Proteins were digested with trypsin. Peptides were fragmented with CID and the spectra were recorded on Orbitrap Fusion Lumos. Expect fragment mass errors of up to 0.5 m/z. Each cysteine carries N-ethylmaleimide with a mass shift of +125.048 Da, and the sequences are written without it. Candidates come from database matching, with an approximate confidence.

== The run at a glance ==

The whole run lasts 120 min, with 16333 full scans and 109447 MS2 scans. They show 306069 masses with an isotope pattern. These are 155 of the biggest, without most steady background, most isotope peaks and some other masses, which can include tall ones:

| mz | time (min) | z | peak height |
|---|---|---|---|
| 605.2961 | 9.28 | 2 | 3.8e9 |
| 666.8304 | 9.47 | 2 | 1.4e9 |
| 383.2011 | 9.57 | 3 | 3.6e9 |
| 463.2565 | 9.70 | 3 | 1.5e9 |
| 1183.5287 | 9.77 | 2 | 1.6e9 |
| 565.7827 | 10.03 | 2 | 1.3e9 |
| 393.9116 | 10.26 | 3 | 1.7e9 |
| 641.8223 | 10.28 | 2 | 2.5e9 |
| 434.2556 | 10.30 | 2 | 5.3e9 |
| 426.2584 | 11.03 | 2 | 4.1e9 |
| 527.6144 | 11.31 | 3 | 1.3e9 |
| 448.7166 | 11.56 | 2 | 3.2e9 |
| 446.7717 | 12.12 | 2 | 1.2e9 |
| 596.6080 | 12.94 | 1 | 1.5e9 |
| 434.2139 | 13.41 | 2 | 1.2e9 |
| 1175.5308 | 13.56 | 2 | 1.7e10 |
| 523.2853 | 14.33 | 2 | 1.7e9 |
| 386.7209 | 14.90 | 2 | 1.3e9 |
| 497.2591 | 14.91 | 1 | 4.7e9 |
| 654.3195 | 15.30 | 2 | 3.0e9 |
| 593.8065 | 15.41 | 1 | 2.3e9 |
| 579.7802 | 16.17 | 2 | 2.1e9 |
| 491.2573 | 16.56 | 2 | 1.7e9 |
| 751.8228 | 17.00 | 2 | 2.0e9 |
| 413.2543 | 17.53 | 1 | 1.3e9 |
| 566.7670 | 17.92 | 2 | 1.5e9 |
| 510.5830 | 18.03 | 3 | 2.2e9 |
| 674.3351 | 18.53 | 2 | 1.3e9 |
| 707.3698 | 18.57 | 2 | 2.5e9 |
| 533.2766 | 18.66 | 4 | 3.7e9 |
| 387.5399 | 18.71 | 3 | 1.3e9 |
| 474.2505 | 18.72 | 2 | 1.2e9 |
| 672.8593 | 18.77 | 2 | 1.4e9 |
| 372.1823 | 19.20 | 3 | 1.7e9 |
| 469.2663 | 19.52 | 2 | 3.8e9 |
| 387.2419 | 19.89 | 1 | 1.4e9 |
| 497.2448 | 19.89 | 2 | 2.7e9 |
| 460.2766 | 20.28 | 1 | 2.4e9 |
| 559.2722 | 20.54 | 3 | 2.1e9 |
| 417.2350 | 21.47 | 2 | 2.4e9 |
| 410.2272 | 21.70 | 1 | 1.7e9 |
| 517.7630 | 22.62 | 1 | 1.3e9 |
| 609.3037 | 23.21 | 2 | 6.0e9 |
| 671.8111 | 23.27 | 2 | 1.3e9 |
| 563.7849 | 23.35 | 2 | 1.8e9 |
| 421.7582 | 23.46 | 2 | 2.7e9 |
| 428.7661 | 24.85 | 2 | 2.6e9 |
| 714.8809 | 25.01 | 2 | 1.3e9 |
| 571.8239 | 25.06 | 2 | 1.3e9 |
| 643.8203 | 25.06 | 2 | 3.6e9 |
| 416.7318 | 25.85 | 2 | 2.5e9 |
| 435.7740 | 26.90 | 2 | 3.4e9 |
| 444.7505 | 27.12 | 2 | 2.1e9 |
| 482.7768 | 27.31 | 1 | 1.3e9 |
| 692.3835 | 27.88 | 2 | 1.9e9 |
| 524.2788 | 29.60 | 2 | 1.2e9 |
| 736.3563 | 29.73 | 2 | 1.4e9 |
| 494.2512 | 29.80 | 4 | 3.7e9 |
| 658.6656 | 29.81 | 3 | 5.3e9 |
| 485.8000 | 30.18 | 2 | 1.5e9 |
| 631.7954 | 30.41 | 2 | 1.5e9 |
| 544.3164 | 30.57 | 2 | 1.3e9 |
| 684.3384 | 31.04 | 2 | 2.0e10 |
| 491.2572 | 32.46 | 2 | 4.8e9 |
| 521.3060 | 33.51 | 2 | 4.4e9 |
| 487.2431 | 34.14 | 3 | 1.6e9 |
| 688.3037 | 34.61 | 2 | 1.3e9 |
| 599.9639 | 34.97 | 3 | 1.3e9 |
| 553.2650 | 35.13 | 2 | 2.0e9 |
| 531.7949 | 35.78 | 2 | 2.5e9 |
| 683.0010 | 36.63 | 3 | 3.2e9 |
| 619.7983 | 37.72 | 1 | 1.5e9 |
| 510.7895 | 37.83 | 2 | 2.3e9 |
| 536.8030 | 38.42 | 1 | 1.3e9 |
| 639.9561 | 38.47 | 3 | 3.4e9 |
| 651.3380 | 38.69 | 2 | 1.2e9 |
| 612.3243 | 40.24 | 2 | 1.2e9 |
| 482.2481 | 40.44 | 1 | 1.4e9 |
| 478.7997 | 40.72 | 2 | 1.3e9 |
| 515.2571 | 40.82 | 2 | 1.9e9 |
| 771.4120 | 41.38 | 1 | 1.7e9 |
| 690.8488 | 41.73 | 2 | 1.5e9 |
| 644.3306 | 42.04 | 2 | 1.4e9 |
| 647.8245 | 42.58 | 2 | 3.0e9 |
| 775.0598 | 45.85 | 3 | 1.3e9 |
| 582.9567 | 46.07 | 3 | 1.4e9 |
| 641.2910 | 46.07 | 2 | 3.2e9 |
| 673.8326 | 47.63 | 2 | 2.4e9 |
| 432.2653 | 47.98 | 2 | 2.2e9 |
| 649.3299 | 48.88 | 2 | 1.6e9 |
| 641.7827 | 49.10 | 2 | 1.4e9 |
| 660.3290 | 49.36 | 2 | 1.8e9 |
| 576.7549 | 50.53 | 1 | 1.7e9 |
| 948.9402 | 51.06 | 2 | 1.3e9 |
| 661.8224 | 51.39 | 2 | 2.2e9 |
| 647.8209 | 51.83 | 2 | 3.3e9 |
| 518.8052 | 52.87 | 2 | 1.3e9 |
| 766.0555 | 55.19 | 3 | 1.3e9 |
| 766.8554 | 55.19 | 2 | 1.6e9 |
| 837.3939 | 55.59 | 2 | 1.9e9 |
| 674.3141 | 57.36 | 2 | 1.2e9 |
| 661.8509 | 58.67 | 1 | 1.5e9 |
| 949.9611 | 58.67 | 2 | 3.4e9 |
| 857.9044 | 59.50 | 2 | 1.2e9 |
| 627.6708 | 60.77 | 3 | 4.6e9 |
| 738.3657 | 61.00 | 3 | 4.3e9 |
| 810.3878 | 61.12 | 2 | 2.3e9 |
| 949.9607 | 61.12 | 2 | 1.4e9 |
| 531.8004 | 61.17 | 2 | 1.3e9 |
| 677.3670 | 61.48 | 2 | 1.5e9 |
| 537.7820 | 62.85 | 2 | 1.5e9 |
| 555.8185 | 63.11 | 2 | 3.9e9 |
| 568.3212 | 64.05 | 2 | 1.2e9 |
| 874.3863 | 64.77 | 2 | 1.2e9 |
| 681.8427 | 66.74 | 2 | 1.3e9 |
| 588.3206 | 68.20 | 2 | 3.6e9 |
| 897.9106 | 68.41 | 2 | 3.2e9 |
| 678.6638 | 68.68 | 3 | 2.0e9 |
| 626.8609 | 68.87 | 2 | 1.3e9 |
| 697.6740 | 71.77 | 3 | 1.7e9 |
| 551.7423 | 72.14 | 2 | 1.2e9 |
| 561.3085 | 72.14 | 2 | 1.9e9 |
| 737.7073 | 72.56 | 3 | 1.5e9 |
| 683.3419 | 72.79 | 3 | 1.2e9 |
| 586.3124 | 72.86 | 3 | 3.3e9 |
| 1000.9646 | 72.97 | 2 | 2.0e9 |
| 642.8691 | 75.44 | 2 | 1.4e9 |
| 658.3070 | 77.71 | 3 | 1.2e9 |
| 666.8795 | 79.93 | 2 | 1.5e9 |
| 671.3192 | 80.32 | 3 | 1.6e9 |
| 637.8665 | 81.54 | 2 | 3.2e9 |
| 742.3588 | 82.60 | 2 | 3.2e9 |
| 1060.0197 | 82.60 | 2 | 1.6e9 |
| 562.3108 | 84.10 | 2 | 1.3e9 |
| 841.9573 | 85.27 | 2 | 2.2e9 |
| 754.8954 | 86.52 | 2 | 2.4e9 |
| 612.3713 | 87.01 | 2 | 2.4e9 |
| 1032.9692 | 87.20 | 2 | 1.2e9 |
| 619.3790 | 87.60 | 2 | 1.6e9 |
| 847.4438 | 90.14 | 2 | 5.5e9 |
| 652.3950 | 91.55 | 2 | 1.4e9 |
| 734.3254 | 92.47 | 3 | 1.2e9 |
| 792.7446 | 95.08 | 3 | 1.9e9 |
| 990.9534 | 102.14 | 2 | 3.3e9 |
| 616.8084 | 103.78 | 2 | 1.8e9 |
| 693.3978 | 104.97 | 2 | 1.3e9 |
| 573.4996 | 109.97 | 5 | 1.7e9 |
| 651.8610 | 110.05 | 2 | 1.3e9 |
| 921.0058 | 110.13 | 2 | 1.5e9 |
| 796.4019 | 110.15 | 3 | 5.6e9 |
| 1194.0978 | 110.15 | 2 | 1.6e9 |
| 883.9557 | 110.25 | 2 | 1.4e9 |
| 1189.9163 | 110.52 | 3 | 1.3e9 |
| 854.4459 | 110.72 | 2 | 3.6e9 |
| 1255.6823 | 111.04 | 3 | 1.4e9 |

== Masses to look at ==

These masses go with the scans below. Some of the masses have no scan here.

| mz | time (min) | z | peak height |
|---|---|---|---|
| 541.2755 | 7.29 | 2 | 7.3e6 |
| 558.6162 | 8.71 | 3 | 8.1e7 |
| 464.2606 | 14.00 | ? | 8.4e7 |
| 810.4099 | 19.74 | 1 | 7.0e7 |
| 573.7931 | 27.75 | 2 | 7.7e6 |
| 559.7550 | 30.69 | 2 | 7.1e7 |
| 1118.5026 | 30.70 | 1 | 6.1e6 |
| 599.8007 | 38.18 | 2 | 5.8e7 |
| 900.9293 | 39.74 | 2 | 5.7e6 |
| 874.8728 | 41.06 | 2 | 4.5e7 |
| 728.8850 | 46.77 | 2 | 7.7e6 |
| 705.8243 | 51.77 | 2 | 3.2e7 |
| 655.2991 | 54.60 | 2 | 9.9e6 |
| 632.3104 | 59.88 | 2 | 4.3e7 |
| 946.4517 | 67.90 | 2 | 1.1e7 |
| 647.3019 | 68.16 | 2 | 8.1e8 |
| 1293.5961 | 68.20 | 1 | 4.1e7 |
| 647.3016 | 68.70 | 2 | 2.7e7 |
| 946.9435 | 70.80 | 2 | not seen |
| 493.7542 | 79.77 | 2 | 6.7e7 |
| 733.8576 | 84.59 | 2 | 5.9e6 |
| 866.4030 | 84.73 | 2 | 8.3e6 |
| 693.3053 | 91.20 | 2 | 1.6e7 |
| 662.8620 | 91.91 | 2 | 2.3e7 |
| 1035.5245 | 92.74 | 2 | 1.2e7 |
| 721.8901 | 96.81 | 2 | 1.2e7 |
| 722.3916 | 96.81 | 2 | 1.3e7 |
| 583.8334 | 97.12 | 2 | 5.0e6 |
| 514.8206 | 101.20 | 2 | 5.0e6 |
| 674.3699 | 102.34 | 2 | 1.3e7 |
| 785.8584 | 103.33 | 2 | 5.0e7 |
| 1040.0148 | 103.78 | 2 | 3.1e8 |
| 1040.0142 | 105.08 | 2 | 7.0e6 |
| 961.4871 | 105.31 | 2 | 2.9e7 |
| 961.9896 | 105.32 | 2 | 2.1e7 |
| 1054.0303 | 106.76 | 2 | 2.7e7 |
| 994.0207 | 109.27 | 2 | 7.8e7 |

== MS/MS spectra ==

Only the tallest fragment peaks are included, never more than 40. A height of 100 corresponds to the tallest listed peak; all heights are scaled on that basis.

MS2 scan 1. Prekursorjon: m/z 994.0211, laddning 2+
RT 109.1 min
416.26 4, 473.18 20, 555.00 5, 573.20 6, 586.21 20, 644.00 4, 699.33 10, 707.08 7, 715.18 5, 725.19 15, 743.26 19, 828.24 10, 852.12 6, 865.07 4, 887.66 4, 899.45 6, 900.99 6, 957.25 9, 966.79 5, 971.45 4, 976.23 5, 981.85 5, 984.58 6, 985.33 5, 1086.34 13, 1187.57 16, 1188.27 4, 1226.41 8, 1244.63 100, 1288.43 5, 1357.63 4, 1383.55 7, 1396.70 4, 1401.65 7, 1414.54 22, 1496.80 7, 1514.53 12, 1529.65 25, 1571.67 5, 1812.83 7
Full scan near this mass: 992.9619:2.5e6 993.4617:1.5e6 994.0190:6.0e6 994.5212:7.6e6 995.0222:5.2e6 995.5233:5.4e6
Ion assignments: y3 at 416.26, y4 at 473.18, b6-H2O at 555.00, b6 at 573.20, y5 at 586.21, y6 at 699.33, a8 at 715.18, b8-H2O at 725.19, b8 at 743.26, y7 at 828.24, y8 at 957.25, y9 at 1086.34, y10 at 1187.57, y11-H2O at 1226.41, y11 at 1244.63, b13 at 1288.43, y12 at 1357.63, b14-H2O at 1383.55, y13-H2O at 1396.70, b14 at 1401.65, y13 at 1414.54, b15-H2O at 1496.80, b15 at 1514.53, y14 at 1529.65, b16 at 1571.67, b18 at 1812.83
Top candidate: TSGLVDGIGTEEEILGQIR 99%

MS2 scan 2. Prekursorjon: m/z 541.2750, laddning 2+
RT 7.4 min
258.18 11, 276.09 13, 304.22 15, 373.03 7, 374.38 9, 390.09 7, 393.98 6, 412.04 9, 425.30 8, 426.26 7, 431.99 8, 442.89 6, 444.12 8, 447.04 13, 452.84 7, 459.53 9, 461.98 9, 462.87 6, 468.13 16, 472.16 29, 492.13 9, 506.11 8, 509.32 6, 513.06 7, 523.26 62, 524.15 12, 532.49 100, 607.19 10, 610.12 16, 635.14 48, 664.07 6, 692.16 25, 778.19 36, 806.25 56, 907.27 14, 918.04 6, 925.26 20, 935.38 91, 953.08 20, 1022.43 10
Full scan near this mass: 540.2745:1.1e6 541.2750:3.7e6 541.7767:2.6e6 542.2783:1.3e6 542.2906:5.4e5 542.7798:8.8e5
Ion assignments: y2 or a2 at 276.09, b2 at 304.22, y3 at 390.09, a4 at 444.12, y4 at 447.04, b8²⁺ at 468.13, b4 at 472.16, precursor-H2O²⁺ at 532.49, a5 at 607.19, y5 at 610.12, b5 at 635.14, b6 at 692.16, y7 at 778.19, b7 at 806.25, y8-H2O or a8 at 907.27, y8 at 925.26, b8 at 935.38
Top candidate: RFPAYGNEK 99%

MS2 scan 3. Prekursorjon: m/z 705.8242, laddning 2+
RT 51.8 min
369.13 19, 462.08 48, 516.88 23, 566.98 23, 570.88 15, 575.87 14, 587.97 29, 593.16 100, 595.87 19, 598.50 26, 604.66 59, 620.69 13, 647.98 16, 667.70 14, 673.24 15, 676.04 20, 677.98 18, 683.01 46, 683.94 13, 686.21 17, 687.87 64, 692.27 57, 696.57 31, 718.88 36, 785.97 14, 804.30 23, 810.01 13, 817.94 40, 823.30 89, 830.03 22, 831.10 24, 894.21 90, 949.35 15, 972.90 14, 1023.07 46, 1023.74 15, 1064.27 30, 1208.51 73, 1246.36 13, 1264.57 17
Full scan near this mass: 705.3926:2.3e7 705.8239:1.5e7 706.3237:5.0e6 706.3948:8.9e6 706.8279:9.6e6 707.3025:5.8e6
Ion assignments: y4 at 462.08, b5 at 516.88, b6-NH3 at 570.88, b6 at 587.97, y5 at 593.16, y11²⁺ at 604.66, y6 at 692.27, precursor-H2O²⁺ at 696.57, b7 at 718.88, b8 at 817.94, y7 at 823.30, y8 at 894.21, b9 at 949.35, y9 at 1023.07, b10 at 1064.27, y11 at 1208.51, b12-H2O at 1246.36, b12 at 1264.57
Top candidate: AMGQEAMVMDSIK 99%

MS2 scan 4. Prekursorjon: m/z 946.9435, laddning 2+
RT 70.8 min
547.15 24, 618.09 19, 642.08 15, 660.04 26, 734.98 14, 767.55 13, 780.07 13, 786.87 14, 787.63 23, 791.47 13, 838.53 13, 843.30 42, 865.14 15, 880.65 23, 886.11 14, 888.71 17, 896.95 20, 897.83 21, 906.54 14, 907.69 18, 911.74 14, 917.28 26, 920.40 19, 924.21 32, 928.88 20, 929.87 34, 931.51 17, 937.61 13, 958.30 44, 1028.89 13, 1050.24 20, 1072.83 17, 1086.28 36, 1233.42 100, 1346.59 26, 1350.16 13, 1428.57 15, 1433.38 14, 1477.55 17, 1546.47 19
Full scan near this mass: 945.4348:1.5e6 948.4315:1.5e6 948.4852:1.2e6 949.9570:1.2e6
Ion assignments: y5 or b5 at 547.15, y6 at 618.09, b6-H2O at 642.08, b6 at 660.04, y8 at 843.30, b8-H2O at 917.28, precursor-H2O²⁺ at 937.61, y9 at 958.30, b9 at 1050.24, y10 at 1086.28, y11 at 1233.42, y12 or b12 at 1346.59, b13 at 1433.38, y13 at 1477.55, b14 at 1546.47
Top candidate: SEAQMIFQDPQASLN[Deamidated]GR 90%

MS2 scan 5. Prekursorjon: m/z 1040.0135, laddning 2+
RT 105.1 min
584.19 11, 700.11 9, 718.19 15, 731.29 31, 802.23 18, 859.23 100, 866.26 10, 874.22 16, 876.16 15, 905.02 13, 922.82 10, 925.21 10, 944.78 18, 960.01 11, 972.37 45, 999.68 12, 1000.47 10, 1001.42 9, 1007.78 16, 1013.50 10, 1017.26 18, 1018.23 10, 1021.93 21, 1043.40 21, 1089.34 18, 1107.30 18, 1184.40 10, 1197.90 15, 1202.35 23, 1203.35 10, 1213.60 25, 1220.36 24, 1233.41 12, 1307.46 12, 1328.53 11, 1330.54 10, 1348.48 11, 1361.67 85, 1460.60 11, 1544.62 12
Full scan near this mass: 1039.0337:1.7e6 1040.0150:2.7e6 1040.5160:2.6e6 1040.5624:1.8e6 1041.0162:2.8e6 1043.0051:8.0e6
Ion assignments: y7 at 731.29, y8 at 802.23, y9 at 859.23, b8 at 866.26, y19²⁺ at 925.21, y10 at 972.37, y11 at 1043.40, b11-H2O at 1089.34, b11 at 1107.30, b12-H2O at 1202.35, y13 at 1213.60, b12 at 1220.36, y14 at 1328.53, b14-H2O at 1330.54, b14 at 1348.48, y16 at 1544.62
Top candidate: TQSAFSEDGLAIGAGLEDLGK 90%

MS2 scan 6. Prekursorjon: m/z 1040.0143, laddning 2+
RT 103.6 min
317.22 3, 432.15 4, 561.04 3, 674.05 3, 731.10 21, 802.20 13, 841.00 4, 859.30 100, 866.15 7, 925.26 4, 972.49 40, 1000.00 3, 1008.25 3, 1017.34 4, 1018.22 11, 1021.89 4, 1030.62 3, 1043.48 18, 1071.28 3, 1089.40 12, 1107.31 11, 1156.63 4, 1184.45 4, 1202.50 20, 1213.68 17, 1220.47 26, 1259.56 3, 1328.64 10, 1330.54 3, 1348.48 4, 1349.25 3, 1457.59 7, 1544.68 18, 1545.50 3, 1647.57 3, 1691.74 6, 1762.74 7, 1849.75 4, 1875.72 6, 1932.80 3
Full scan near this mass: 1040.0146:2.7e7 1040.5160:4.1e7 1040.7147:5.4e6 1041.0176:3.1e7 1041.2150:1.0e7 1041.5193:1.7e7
The same precursor as scan 5. Shared peaks include that scan's y8, y9, y10, y11, y13, y14, y16 and y19²⁺.
Ion assignments: y4 at 432.15, y5 at 561.04, y7 at 731.10, y8 at 802.20, y9 at 859.30, b8 at 866.15, y19²⁺ at 925.26, y10 at 972.49, a10 at 1008.25, b10-H2O at 1018.22, y11 at 1043.48, b11-H2O at 1089.40, b11 at 1107.31, y12 at 1156.63, b12-H2O at 1202.50, y13 at 1213.68, b12 at 1220.47, b13-H2O at 1259.56, y14 at 1328.64, b14-H2O at 1330.54, b14 at 1348.48, y15 at 1457.59, y16 at 1544.68, y16 M+1 at 1545.50, b17 at 1647.57, y17 at 1691.74, y19 at 1849.75, b19 at 1875.72, b20 at 1932.80
Top candidate: TQSAFSEDGLAIGAGLEDLGK 99%

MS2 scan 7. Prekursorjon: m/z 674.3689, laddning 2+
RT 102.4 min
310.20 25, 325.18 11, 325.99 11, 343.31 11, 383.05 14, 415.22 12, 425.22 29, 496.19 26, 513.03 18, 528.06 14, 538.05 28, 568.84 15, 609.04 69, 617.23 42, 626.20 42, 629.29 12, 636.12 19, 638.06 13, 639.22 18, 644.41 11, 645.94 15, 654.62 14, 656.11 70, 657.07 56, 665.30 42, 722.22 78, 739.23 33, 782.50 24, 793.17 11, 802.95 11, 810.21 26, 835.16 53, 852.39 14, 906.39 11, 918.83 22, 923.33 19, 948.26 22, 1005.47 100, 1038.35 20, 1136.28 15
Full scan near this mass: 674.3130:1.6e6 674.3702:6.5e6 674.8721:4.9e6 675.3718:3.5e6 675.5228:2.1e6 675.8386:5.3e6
Ion assignments: y2 at 310.20, b4-NH3 at 383.05, y3 at 425.22, b5-NH3 at 496.19, b5 at 513.03, y4 at 538.05, y10²⁺ at 568.84, y5 at 609.04, y11²⁺ at 617.23, b6 at 626.20, precursor-H2O²⁺ at 665.30, y6 at 722.22, b7 at 739.23, b8-NH3 at 793.17, b8 at 810.21, y7 at 835.16, b9-NH3 at 906.39, b9 at 923.33, y8 at 948.26, y9 at 1005.47, b10 at 1038.35, y10 at 1136.28
Top candidate: NPMGLIIALDYK 99%

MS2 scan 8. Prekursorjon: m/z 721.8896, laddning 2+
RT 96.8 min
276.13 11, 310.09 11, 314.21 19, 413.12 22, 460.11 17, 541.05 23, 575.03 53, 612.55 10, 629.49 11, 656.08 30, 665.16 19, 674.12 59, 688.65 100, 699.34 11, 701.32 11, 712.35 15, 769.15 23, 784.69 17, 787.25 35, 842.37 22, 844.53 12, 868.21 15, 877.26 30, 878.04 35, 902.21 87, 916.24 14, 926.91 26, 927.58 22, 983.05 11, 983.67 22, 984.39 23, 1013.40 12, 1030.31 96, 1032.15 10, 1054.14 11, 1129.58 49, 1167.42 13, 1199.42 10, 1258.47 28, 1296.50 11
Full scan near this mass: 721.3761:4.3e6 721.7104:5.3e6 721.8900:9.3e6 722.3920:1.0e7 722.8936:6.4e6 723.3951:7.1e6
Ion assignments: y2 at 276.13, b4 at 413.12, y4 at 460.11, b5 at 541.05, y5 at 575.03, b6 at 656.08, y12²⁺ at 665.16, y6 at 674.12, b7 at 769.15, y7 at 787.25, b8 at 868.21, y8 at 902.21, y9 at 1030.31, y10 at 1129.58, b11 at 1167.42, y11 at 1258.47, b12 at 1296.50
Top candidate: LAEVQDIVDAIEK 99%

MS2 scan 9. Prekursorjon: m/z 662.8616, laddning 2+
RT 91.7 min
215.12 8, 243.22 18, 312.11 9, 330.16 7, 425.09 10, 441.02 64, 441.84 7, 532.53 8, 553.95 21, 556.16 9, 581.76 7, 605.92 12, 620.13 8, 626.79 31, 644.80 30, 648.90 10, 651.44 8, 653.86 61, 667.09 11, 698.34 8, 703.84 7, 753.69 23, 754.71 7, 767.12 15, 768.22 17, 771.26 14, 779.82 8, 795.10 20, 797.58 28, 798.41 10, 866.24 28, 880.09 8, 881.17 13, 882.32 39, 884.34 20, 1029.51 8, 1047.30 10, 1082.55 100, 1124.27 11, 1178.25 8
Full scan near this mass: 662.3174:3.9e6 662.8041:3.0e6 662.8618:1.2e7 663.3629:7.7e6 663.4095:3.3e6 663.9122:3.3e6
Ion assignments: a2 at 215.12, b3-H2O at 312.11, b3 at 330.16, b4-H2O at 425.09, y3 at 441.02, y3 M+1 at 441.84, y9-H2O²⁺ at 532.53, y4 at 553.95, precursor-H2O²⁺ at 653.86, y5 at 667.09, b7 at 771.26, y6 at 795.10, b8-H2O at 866.24, y7 at 882.32, b8 at 884.34, b9-H2O at 1029.51, b9 at 1047.30, y9 at 1082.55, b10 at 1178.25
Top candidate: IESISQLLYMK 99%

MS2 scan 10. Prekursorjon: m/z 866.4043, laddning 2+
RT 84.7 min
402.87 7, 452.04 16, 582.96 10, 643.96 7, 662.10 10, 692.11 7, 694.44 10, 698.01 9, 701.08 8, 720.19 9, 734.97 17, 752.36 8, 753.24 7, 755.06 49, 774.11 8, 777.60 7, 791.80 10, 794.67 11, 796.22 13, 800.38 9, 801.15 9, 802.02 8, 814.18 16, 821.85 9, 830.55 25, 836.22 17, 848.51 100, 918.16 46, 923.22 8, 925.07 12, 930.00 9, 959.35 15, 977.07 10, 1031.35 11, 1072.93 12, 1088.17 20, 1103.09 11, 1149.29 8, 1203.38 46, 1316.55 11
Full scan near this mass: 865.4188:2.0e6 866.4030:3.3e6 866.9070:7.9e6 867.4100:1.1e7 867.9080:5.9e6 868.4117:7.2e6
Ion assignments: y3 at 452.04, y4 at 582.96, b7 at 643.96, y5 at 698.01, b8 at 701.08, y6 at 755.06, b9-H2O at 796.22, y14-H2O²⁺ at 800.38, b9 at 814.18, y7 at 918.16, b10-H2O at 959.35, b10 at 977.07, y8 at 1031.35, y9 at 1088.17, b12 at 1149.29, y10 at 1203.38, y11 at 1316.55
Top candidate: GGSTLIDGLYGDMNYR 99%

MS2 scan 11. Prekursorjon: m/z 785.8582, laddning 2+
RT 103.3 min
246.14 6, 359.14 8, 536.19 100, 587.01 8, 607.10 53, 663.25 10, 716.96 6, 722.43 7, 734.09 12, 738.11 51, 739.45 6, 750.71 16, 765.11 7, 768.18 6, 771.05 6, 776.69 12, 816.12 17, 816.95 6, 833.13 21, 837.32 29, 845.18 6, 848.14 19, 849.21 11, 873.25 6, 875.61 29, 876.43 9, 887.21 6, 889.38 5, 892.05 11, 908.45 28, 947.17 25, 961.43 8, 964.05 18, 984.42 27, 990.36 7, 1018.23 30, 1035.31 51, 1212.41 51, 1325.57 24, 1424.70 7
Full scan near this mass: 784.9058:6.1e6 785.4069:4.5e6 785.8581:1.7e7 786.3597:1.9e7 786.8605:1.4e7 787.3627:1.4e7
Ion assignments: b2 at 246.14, b3 at 359.14, y4 at 536.19, b4 at 587.01, y5 at 607.10, y10²⁺ at 663.25, b5-NH3 at 716.96, b5 at 734.09, y6 at 738.11, precursor-H2O²⁺ at 776.69, b6-NH3 at 816.12, b6-NH3 M+1 at 816.95, b6 at 833.13, y7 at 837.32, b7-NH3 at 947.17, b7 at 964.05, y8 at 984.42, b8-NH3 at 1018.23, b8 at 1035.31, y9 at 1212.41, y10 at 1325.57, b11 at 1424.70
Top candidate: MNICFVMAPEYK 99%

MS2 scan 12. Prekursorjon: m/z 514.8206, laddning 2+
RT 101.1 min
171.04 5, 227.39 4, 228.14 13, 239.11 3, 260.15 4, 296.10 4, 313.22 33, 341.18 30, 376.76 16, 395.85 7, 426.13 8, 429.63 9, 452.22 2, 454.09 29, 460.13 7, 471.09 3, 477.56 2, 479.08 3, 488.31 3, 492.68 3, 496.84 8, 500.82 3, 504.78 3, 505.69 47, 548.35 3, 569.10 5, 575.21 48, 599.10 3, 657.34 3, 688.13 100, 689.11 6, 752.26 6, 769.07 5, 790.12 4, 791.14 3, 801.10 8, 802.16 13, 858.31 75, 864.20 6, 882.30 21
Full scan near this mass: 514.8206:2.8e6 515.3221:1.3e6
Ion assignments: b2 at 171.04, b3 at 228.14, y2 at 260.15, b4 at 341.18, a5 at 426.13, y8²⁺ at 429.63, b5 at 454.09, y4 at 460.13, precursor-H2O²⁺ at 505.69, b6 at 569.10, y5 at 575.21, y6 at 688.13, y6 M+1 at 689.11, b8 at 769.07, y7 at 801.10, y8 at 858.31, b9-H2O at 864.20, b9 at 882.30
Top candidate: GLGLLDSIIK 99%

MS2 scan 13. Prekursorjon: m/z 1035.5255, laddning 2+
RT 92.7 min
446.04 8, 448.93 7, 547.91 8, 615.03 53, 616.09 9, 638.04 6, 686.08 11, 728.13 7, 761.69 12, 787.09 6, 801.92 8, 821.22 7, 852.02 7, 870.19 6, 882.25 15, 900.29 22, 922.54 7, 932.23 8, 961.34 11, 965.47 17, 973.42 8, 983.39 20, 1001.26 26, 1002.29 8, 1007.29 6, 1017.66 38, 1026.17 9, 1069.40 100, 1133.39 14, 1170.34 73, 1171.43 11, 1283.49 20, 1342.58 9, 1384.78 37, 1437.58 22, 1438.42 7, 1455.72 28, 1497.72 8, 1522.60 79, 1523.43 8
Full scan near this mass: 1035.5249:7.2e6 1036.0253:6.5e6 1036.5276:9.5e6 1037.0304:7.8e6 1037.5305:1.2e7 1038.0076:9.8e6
Ion assignments: y6 at 615.03, y6 M+1 at 616.09, b7 at 686.08, y7 at 728.13, b8 at 787.09, b9-H2O at 882.25, b9 at 900.29, a10 at 973.42, b10-H2O at 983.39, b10 at 1001.26, b10 M+1 at 1002.29, precursor-H2O²⁺ at 1026.17, y10 at 1069.40, y11 at 1170.34, y11 M+1 at 1171.43, y12 at 1283.49, b13 at 1342.58, y13 at 1384.78, b14-H2O at 1437.58, b14-H2O M+1 at 1438.42, b14 at 1455.72, y14 at 1497.72
Top candidate: LEAGAMITLTPEDIPGDAQK 90%

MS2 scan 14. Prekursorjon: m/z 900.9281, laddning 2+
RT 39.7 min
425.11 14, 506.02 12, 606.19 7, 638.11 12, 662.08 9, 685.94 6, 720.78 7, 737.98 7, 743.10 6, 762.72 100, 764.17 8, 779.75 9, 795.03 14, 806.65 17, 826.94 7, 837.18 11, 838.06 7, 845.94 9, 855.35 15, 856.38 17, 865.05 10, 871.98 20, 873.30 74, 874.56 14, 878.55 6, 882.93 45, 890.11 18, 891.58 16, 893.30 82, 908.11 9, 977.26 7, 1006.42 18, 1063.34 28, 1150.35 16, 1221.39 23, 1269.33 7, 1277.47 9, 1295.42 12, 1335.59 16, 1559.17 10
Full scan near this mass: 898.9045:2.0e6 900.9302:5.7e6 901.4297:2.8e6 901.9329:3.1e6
Ion assignments: y3 at 425.11, y4-H2O at 506.02, y5 at 638.11, b7 at 737.98, b8 at 795.03, y15²⁺ at 806.65, b9-H2O at 890.11, precursor-H2O²⁺ at 891.58, y8 at 893.30, b9 at 908.11, a10 at 977.26, y9 at 1006.42, y10 at 1063.34, y12 at 1221.39, b13 at 1277.47, y13 at 1335.59
Top candidate: STNYNGTGLPGTNVYSR 99%

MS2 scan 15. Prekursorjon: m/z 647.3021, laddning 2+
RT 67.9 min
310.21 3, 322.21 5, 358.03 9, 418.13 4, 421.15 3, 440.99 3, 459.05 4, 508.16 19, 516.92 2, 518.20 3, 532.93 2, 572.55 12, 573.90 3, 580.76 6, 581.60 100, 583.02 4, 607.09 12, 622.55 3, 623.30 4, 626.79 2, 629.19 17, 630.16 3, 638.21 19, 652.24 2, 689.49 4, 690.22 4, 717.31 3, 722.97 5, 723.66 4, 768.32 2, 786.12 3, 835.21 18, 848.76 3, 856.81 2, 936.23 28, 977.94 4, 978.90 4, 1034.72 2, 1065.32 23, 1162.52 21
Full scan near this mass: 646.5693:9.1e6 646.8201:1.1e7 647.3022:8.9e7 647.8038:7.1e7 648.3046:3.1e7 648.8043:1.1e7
Ion assignments: y2 at 322.21, b3 at 358.03, y6²⁺ at 418.13, y3 at 421.15, b4-H2O at 440.99, b4 at 459.05, y4 at 508.16, y9-H2O²⁺ at 572.55, y9²⁺ at 581.60, y5 at 607.09, precursor-H2O²⁺ at 638.21, b6-H2O at 768.32, b6 at 786.12, y6 at 835.21, y7 at 936.23, y8 at 1065.32, y9 at 1162.52
Top candidate: MPETCVSVFR 99%

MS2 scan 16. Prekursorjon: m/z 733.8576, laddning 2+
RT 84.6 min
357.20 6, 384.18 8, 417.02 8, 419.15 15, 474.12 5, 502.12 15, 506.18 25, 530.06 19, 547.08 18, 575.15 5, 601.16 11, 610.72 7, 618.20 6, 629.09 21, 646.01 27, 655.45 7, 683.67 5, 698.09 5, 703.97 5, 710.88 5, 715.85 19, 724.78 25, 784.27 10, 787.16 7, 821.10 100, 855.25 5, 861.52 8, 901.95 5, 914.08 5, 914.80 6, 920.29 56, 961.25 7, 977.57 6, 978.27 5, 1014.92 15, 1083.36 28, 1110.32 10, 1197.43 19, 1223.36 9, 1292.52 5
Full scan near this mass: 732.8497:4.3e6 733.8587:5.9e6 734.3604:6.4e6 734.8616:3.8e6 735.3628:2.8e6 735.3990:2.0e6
Ion assignments: b4 at 384.18, y3 at 419.15, y4 at 506.18, b5-NH3 at 530.06, b5 at 547.08, a6 at 618.20, b6-NH3 at 629.09, b6 at 646.01, precursor-H2O²⁺ at 724.78, y6 at 821.10, y7 at 920.29, b8 at 961.25, y8 at 1083.36, y9 at 1197.43
Top candidate: VGLNYVSCSPFR 99%

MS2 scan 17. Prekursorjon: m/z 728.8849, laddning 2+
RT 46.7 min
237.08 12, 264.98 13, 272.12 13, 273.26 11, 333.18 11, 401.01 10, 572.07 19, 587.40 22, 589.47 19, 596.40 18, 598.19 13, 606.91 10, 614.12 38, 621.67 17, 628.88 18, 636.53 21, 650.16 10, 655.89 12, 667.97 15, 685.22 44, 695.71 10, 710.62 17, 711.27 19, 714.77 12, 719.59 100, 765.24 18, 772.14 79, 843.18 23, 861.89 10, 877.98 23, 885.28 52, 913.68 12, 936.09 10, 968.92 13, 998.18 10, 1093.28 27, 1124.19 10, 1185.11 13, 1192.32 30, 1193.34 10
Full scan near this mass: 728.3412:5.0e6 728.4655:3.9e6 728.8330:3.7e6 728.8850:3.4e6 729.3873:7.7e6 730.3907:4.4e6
Ion assignments: b5 at 572.07, y6 at 614.12, b6 or y13²⁺ at 685.22, precursor-H2O²⁺ at 719.59, y8 at 772.14, b8 at 843.18, y9 at 885.28
Top candidate: SNEQILGTPAIDAK 90%

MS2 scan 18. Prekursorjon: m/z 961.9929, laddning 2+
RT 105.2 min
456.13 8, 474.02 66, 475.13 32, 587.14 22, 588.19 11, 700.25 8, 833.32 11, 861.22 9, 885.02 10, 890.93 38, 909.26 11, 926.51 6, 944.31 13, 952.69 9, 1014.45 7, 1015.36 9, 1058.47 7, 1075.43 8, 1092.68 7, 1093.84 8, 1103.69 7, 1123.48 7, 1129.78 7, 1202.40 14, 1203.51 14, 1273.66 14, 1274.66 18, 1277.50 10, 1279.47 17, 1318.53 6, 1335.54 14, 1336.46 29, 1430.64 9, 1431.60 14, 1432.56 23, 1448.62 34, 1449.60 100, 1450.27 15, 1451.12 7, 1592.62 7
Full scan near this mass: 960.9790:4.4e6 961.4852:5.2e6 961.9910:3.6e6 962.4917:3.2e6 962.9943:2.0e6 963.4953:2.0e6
Ion assignments: y4-H2O at 456.13, y4 at 474.02, y5 at 587.14, y5 M+1 at 588.19, y6 at 700.25, y15²⁺ at 861.22, precursor-H2O²⁺ at 952.69, y9 at 1014.45, b10 at 1123.48, b12-NH3 at 1318.53, b12 at 1335.54, b13-H2O at 1430.64, b13-NH3 at 1431.60, b13 at 1448.62
Top candidate: NSDLSEYVSQVLIPTEK as its M+1 isotope 90%

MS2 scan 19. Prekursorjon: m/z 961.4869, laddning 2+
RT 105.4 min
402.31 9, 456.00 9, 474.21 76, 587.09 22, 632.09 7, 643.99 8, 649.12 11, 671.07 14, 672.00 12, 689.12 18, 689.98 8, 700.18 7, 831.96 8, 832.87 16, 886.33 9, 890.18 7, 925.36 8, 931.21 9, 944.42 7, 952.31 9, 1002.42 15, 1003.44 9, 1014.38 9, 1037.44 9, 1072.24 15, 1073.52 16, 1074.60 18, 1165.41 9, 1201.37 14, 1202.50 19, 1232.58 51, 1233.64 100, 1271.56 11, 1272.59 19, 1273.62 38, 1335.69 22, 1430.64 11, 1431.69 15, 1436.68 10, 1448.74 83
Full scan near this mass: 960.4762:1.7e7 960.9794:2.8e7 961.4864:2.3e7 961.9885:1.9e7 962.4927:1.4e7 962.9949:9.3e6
Ion assignments: y4 at 474.21, y5 at 587.09, y6 at 700.18, b8-H2O at 890.18, precursor-H2O²⁺ at 952.31, y9 at 1014.38, b12 at 1335.69, b13-H2O at 1430.64, b13-NH3 at 1431.69, b13 at 1448.74
Top candidate: NSDLSEYVSQVLIPTEK 65%; or something else 35%

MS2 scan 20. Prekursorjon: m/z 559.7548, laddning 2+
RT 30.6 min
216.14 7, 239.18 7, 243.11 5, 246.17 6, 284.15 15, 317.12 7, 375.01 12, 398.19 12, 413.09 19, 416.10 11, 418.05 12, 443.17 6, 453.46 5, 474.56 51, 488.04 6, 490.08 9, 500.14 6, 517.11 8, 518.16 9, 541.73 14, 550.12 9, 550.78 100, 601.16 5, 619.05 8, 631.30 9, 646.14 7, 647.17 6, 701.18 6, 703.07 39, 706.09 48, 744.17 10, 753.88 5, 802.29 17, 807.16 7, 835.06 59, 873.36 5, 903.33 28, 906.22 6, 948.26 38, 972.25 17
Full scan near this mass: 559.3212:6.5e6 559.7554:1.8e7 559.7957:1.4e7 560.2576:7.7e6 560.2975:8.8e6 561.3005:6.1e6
Ion assignments: b3 at 284.15, y2 at 375.01, b4 at 413.09, y6²⁺ at 418.05, y7²⁺ at 474.56, y3 at 490.08, b5 at 500.14, precursor-H2O²⁺ at 550.78, y4 at 619.05, y5 at 706.09, b7 at 744.17, y6 at 835.06, y7 at 948.26, b8 at 972.25
Top candidate: GLLESEDCK 99%

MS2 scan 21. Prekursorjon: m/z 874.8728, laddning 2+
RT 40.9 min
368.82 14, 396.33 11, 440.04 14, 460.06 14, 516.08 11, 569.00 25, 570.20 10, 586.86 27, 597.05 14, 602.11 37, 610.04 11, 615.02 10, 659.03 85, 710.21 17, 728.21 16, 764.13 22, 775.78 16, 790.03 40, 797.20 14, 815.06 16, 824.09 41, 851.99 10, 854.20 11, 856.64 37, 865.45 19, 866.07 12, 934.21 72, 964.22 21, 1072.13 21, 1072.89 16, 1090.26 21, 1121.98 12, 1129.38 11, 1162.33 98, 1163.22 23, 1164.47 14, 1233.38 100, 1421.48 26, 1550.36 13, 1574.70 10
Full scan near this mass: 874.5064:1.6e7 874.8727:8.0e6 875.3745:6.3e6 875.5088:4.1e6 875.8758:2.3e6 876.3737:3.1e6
Ion assignments: b5 at 516.08, b6-H2O at 569.00, b6 at 586.86, y6 at 602.11, y7 at 659.03, y15²⁺ at 775.78, y8 at 790.03, b7-H2O at 797.20, b7 at 815.06, y16²⁺ at 824.09, b8-H2O at 854.20, precursor-H2O²⁺ at 865.45, y10 at 934.21, b10-H2O at 1072.13, b10 at 1090.26, y11 at 1162.33, y11 M+1 at 1163.22, y12 at 1233.38, y14 at 1421.48, y15 at 1550.36
Top candidate: TPEGMACGSMGPTTAGR 99%

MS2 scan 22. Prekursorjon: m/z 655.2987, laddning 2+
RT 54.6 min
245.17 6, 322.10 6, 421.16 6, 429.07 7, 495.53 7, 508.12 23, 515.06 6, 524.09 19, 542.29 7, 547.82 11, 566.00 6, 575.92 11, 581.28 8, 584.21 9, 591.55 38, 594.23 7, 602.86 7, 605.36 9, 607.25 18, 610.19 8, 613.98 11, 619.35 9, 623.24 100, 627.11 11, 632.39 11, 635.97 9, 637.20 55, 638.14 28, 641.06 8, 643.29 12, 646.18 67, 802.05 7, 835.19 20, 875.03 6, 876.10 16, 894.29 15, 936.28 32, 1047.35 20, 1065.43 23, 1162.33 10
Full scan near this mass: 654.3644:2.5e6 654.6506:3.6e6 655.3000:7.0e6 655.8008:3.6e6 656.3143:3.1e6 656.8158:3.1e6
Compared with scan 15, this peptide measures about 15.99 Da heavier. Recurring here: that scan's y2, y3, y4, y5, y6, y7, y8 and y9. Shifted by that mass: scan 15's b6 to 802.05.
Ion assignments: b2 at 245.17, y2 at 322.10, y3 at 421.16, y4 at 508.12, y8-H2O²⁺ at 524.09, y5 at 607.25, precursor-H2O²⁺ at 646.18, b6 at 802.05, y6 at 835.19, y7 at 936.28, y8-H2O at 1047.35, y8 at 1065.43, y9 at 1162.33
Top candidate: M[Oxidation]PETCVSVFR 99%

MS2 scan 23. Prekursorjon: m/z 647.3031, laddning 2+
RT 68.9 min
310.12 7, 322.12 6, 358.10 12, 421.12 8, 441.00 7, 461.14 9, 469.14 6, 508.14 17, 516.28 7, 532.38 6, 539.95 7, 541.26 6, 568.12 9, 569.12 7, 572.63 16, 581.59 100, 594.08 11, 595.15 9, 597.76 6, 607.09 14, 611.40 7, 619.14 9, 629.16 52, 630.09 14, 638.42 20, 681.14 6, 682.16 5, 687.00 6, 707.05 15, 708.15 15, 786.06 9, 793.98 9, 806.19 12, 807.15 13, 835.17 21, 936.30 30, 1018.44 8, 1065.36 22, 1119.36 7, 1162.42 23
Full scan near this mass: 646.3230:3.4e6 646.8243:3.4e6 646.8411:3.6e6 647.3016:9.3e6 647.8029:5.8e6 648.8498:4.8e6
The same precursor as scan 15. The peaks in common include that scan's y3, y4, y5, y6, y7, y8, y9 and y9²⁺.
Ion assignments: y2 at 322.12, b3 at 358.10, y3 at 421.12, b4-H2O at 441.00, y7²⁺ at 469.14, y4 at 508.14, y9-H2O²⁺ at 572.63, y9²⁺ at 581.59, y5 at 607.09, precursor-H2O²⁺ at 638.42, b5 at 687.00, b6 at 786.06, y6 at 835.17, y7 at 936.30, y8 at 1065.36, b9 at 1119.36, y9 at 1162.42
Top candidate: MPETCVSVFR 99%

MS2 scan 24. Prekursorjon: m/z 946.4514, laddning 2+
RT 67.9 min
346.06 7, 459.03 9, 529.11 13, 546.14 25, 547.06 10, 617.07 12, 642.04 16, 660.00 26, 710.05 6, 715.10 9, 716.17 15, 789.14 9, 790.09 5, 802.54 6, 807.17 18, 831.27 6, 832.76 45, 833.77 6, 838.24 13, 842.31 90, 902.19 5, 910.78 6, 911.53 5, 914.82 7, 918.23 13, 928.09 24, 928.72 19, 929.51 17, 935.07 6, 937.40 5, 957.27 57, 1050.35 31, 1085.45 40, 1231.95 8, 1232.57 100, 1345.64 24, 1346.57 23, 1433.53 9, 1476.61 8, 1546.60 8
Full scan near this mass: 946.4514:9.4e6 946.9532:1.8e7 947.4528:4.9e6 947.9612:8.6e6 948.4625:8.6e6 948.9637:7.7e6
Against scan 4, this peptide measures about 0.98 Da lighter. The peaks in common include scan 4's b6, b9, b13 and b14.
Ion assignments: y3 at 346.06, y4 at 459.03, b5-H2O or y5-NH3 at 529.11, y5 at 546.14, y6 at 617.07, b6-H2O at 642.04, b6 at 660.00, b7-H2O at 789.14, b7 at 807.17, y15²⁺ at 838.24, y8 at 842.31, b8-NH3 at 918.23, b8 at 935.07, precursor-H2O²⁺ at 937.40, y9 at 957.27, b9 at 1050.35, y10 at 1085.45, y11 at 1232.57, y12 at 1345.64, b13 at 1433.53, y13 at 1476.61, b14 at 1546.60
Top candidate: SEAQMIFQDPQASLNGR 99%

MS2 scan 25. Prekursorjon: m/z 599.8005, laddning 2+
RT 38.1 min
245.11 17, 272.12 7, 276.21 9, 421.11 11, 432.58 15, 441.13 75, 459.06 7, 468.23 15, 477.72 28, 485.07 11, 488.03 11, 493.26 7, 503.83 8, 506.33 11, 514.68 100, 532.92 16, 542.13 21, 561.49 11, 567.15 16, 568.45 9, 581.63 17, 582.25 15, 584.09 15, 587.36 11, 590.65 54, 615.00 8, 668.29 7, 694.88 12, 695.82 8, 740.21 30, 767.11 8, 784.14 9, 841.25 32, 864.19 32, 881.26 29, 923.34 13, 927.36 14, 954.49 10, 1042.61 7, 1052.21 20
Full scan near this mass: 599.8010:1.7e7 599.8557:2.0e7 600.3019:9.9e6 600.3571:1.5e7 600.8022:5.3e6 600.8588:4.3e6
Ion assignments: b2 at 245.11, y2 at 276.21, y7²⁺ at 421.11, b4-H2O at 441.13, b4 at 459.06, y8²⁺ at 477.72, y4 at 488.03, y9²⁺ at 542.13, precursor-H2O²⁺ at 590.65, y6 at 740.21, y7 at 841.25, b8 at 923.34, y8 at 954.49, b9 at 1052.21
Top candidate: DELTHDLVEK 99%

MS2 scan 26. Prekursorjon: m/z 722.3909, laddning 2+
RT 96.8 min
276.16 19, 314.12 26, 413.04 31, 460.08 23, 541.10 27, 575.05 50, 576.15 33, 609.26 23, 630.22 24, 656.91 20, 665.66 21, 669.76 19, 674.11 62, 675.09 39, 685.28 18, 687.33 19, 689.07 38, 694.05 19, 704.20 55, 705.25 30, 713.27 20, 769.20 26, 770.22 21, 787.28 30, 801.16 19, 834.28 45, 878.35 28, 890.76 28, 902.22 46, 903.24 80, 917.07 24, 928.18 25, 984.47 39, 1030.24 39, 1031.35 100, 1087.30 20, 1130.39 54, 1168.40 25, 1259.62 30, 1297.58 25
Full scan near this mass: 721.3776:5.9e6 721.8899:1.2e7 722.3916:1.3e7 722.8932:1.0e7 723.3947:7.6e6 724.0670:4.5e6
Against scan 8, the neutral mass is about 1.00 Da heavier. Shared peaks include that scan's b4, y2, y4, y5, y6, y7, y8 and y12²⁺.
Ion assignments: y2 at 276.16, b3 at 314.12, b4 at 413.04, y4 at 460.08, y5 at 575.05, y11²⁺ at 630.22, b6 or y12-H2O²⁺ at 656.91, y12²⁺ at 665.66, y6 at 674.11, precursor-H2O²⁺ at 713.27, y7-H2O at 769.20, y7 at 787.28, y8 at 902.22, b9 at 984.47, y9 at 1031.35, y10 at 1130.39, b11 at 1168.40, y11 at 1259.62, b12 at 1297.58
Top candidate: LAEVQ[Deamidated]DIVDAIEK 80%; or LAEVQDIVDAIEK as its M+1 isotope 10%

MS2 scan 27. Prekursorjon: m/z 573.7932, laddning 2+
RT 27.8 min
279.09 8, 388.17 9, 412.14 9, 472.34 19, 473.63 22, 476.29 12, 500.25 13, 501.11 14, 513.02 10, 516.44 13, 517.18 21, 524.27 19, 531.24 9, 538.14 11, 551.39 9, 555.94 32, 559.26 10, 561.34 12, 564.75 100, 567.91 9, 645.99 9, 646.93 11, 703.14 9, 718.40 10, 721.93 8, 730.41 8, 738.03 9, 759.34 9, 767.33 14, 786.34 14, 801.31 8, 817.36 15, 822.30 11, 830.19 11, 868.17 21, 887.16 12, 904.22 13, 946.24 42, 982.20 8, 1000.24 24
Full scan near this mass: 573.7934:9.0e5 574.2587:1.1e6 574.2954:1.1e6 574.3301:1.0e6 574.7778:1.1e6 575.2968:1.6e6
Ion assignments: y3 at 388.17, y7²⁺ at 473.63, y4 at 517.18, y8²⁺ at 524.27, precursor-H2O²⁺ at 564.75, y5 at 703.14, y6 at 817.36, b7 at 887.16, y7 at 946.24, b8-H2O at 982.20, b8 at 1000.24
Top candidate: VTENWEQLK 99%

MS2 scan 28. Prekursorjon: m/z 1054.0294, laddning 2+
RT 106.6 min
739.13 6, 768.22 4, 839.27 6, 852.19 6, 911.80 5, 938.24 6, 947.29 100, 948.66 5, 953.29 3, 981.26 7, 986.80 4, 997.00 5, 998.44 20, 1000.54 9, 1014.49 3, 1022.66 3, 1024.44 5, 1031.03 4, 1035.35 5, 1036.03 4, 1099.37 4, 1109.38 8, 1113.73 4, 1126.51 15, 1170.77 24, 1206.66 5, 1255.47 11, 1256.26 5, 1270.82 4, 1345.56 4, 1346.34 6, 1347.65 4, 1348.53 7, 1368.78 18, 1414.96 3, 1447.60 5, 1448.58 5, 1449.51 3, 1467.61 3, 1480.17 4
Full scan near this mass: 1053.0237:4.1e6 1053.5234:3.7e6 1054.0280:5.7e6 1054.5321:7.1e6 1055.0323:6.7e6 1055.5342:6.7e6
Ion assignments: b6 at 739.13, b7 at 852.19, y16²⁺ at 947.29, a8 at 953.29, y17²⁺ at 997.00, y8 at 998.44, b9-NH3 at 1035.35, y10 at 1126.51, y11 at 1255.47, y12 at 1368.78, y13 at 1467.61
Top candidate: NVPCTVIEAGPCVVTQVK 90%

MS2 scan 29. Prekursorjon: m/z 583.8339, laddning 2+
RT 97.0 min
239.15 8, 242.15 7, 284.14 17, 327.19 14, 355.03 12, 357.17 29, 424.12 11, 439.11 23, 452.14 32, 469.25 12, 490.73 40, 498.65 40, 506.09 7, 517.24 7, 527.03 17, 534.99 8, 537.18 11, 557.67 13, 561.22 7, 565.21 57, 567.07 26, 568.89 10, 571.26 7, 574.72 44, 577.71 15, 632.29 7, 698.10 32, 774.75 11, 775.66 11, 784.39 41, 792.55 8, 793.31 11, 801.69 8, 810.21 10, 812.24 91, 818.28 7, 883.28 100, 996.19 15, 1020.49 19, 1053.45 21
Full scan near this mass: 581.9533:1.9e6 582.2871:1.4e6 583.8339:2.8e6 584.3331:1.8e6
Ion assignments: y2-H2O at 242.15, b3 at 284.14, a4 at 327.19, b4 at 355.03, y3 at 357.17, b5-NH3 at 452.14, b5 at 469.25, y8²⁺ at 498.65, y9²⁺ at 527.03, b6-NH3 at 565.21, y4-H2O at 567.07, precursor-H2O²⁺ at 574.72, y5 at 698.10, b7-NH3 at 793.31, b7 at 810.21, y6 at 812.24, y7 at 883.28, y8 at 996.19, b9 at 1020.49, y9 at 1053.45
Top candidate: LGLANLCPLK 99%

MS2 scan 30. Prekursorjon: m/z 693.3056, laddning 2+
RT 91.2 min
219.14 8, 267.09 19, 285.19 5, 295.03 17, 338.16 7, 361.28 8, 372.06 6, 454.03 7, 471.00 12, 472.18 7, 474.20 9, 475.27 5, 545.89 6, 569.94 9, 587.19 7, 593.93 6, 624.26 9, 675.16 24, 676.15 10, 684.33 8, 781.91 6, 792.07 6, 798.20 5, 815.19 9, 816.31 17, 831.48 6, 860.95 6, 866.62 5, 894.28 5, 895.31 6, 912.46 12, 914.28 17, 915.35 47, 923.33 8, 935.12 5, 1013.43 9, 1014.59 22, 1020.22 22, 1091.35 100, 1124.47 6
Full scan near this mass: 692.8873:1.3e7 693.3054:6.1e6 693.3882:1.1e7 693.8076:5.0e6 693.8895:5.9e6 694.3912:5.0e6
Ion assignments: a2 at 267.09, b2 at 295.03, b4 at 593.93, precursor-H2O²⁺ at 684.33, b6 at 935.12, y6 at 1020.22, y7 at 1091.35
Top candidate: YMACCLLYR 99%

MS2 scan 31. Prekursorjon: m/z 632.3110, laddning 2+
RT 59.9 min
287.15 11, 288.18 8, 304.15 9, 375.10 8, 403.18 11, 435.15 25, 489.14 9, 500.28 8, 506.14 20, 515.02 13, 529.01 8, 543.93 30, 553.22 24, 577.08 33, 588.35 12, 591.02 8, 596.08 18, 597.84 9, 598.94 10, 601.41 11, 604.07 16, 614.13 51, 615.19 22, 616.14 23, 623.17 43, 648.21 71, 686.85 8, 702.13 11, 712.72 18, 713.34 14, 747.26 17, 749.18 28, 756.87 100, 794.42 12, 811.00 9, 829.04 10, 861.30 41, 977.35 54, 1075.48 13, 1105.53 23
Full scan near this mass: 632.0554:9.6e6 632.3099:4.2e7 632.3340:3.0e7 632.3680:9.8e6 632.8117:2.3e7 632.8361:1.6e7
Ion assignments: y7²⁺ at 375.10, y3 at 435.15, y4-NH3 or y8²⁺ at 489.14, y4 at 506.14, b5 at 515.02, y10²⁺ at 553.22, y5 at 577.08, b6 at 616.14, precursor-H2O²⁺ at 623.17, y6 at 648.21, y7 at 749.18, y8 at 977.35, y10 at 1105.53
Top candidate: SAGACTAAAFLR 99%

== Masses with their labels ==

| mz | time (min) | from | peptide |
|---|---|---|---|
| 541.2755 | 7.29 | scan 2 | RFPAYGNEK |
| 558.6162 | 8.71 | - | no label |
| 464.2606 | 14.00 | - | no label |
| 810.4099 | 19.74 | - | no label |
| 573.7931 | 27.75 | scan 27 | VTENWEQLK |
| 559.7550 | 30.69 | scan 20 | GLLESEDCK |
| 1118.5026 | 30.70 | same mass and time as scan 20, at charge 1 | GLLESEDCK |
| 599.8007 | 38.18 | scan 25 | DELTHDLVEK |
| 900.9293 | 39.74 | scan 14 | STNYNGTGLPGTNVYSR |
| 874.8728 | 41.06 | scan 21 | TPEGMACGSMGPTTAGR |
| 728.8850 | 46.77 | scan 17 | SNEQILGTPAIDAK |
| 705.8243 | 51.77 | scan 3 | AMGQEAMVMDSIK |
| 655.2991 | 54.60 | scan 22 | M[Oxidation]PETCVSVFR |
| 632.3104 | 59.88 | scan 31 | SAGACTAAAFLR |
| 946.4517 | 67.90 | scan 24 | SEAQMIFQDPQASLNGR |
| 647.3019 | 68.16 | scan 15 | MPETCVSVFR |
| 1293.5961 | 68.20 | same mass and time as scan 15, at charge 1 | MPETCVSVFR |
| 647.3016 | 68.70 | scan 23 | MPETCVSVFR |
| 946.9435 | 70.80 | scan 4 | SEAQMIFQDPQASLN[Deamidated]GR |
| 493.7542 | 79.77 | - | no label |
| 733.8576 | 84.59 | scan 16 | VGLNYVSCSPFR |
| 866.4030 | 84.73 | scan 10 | GGSTLIDGLYGDMNYR |
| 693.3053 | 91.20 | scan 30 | YMACCLLYR |
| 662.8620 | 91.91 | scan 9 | IESISQLLYMK |
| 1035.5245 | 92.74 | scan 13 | LEAGAMITLTPEDIPGDAQK |
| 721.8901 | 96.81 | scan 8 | LAEVQDIVDAIEK |
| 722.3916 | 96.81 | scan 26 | LAEVQ[Deamidated]DIVDAIEK (uncertain) |
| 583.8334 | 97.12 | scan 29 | LGLANLCPLK |
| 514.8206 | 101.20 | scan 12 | GLGLLDSIIK |
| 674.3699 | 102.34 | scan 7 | NPMGLIIALDYK |
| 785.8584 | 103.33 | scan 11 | MNICFVMAPEYK |
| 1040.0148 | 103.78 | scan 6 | TQSAFSEDGLAIGAGLEDLGK |
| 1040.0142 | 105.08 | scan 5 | TQSAFSEDGLAIGAGLEDLGK |
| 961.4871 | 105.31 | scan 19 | NSDLSEYVSQVLIPTEK (uncertain) |
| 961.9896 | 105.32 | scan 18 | NSDLSEYVSQVLIPTEK as its M+1 isotope |
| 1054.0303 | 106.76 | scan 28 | NVPCTVIEAGPCVVTQVK |
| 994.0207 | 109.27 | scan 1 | TSGLVDGIGTEEEILGQIR |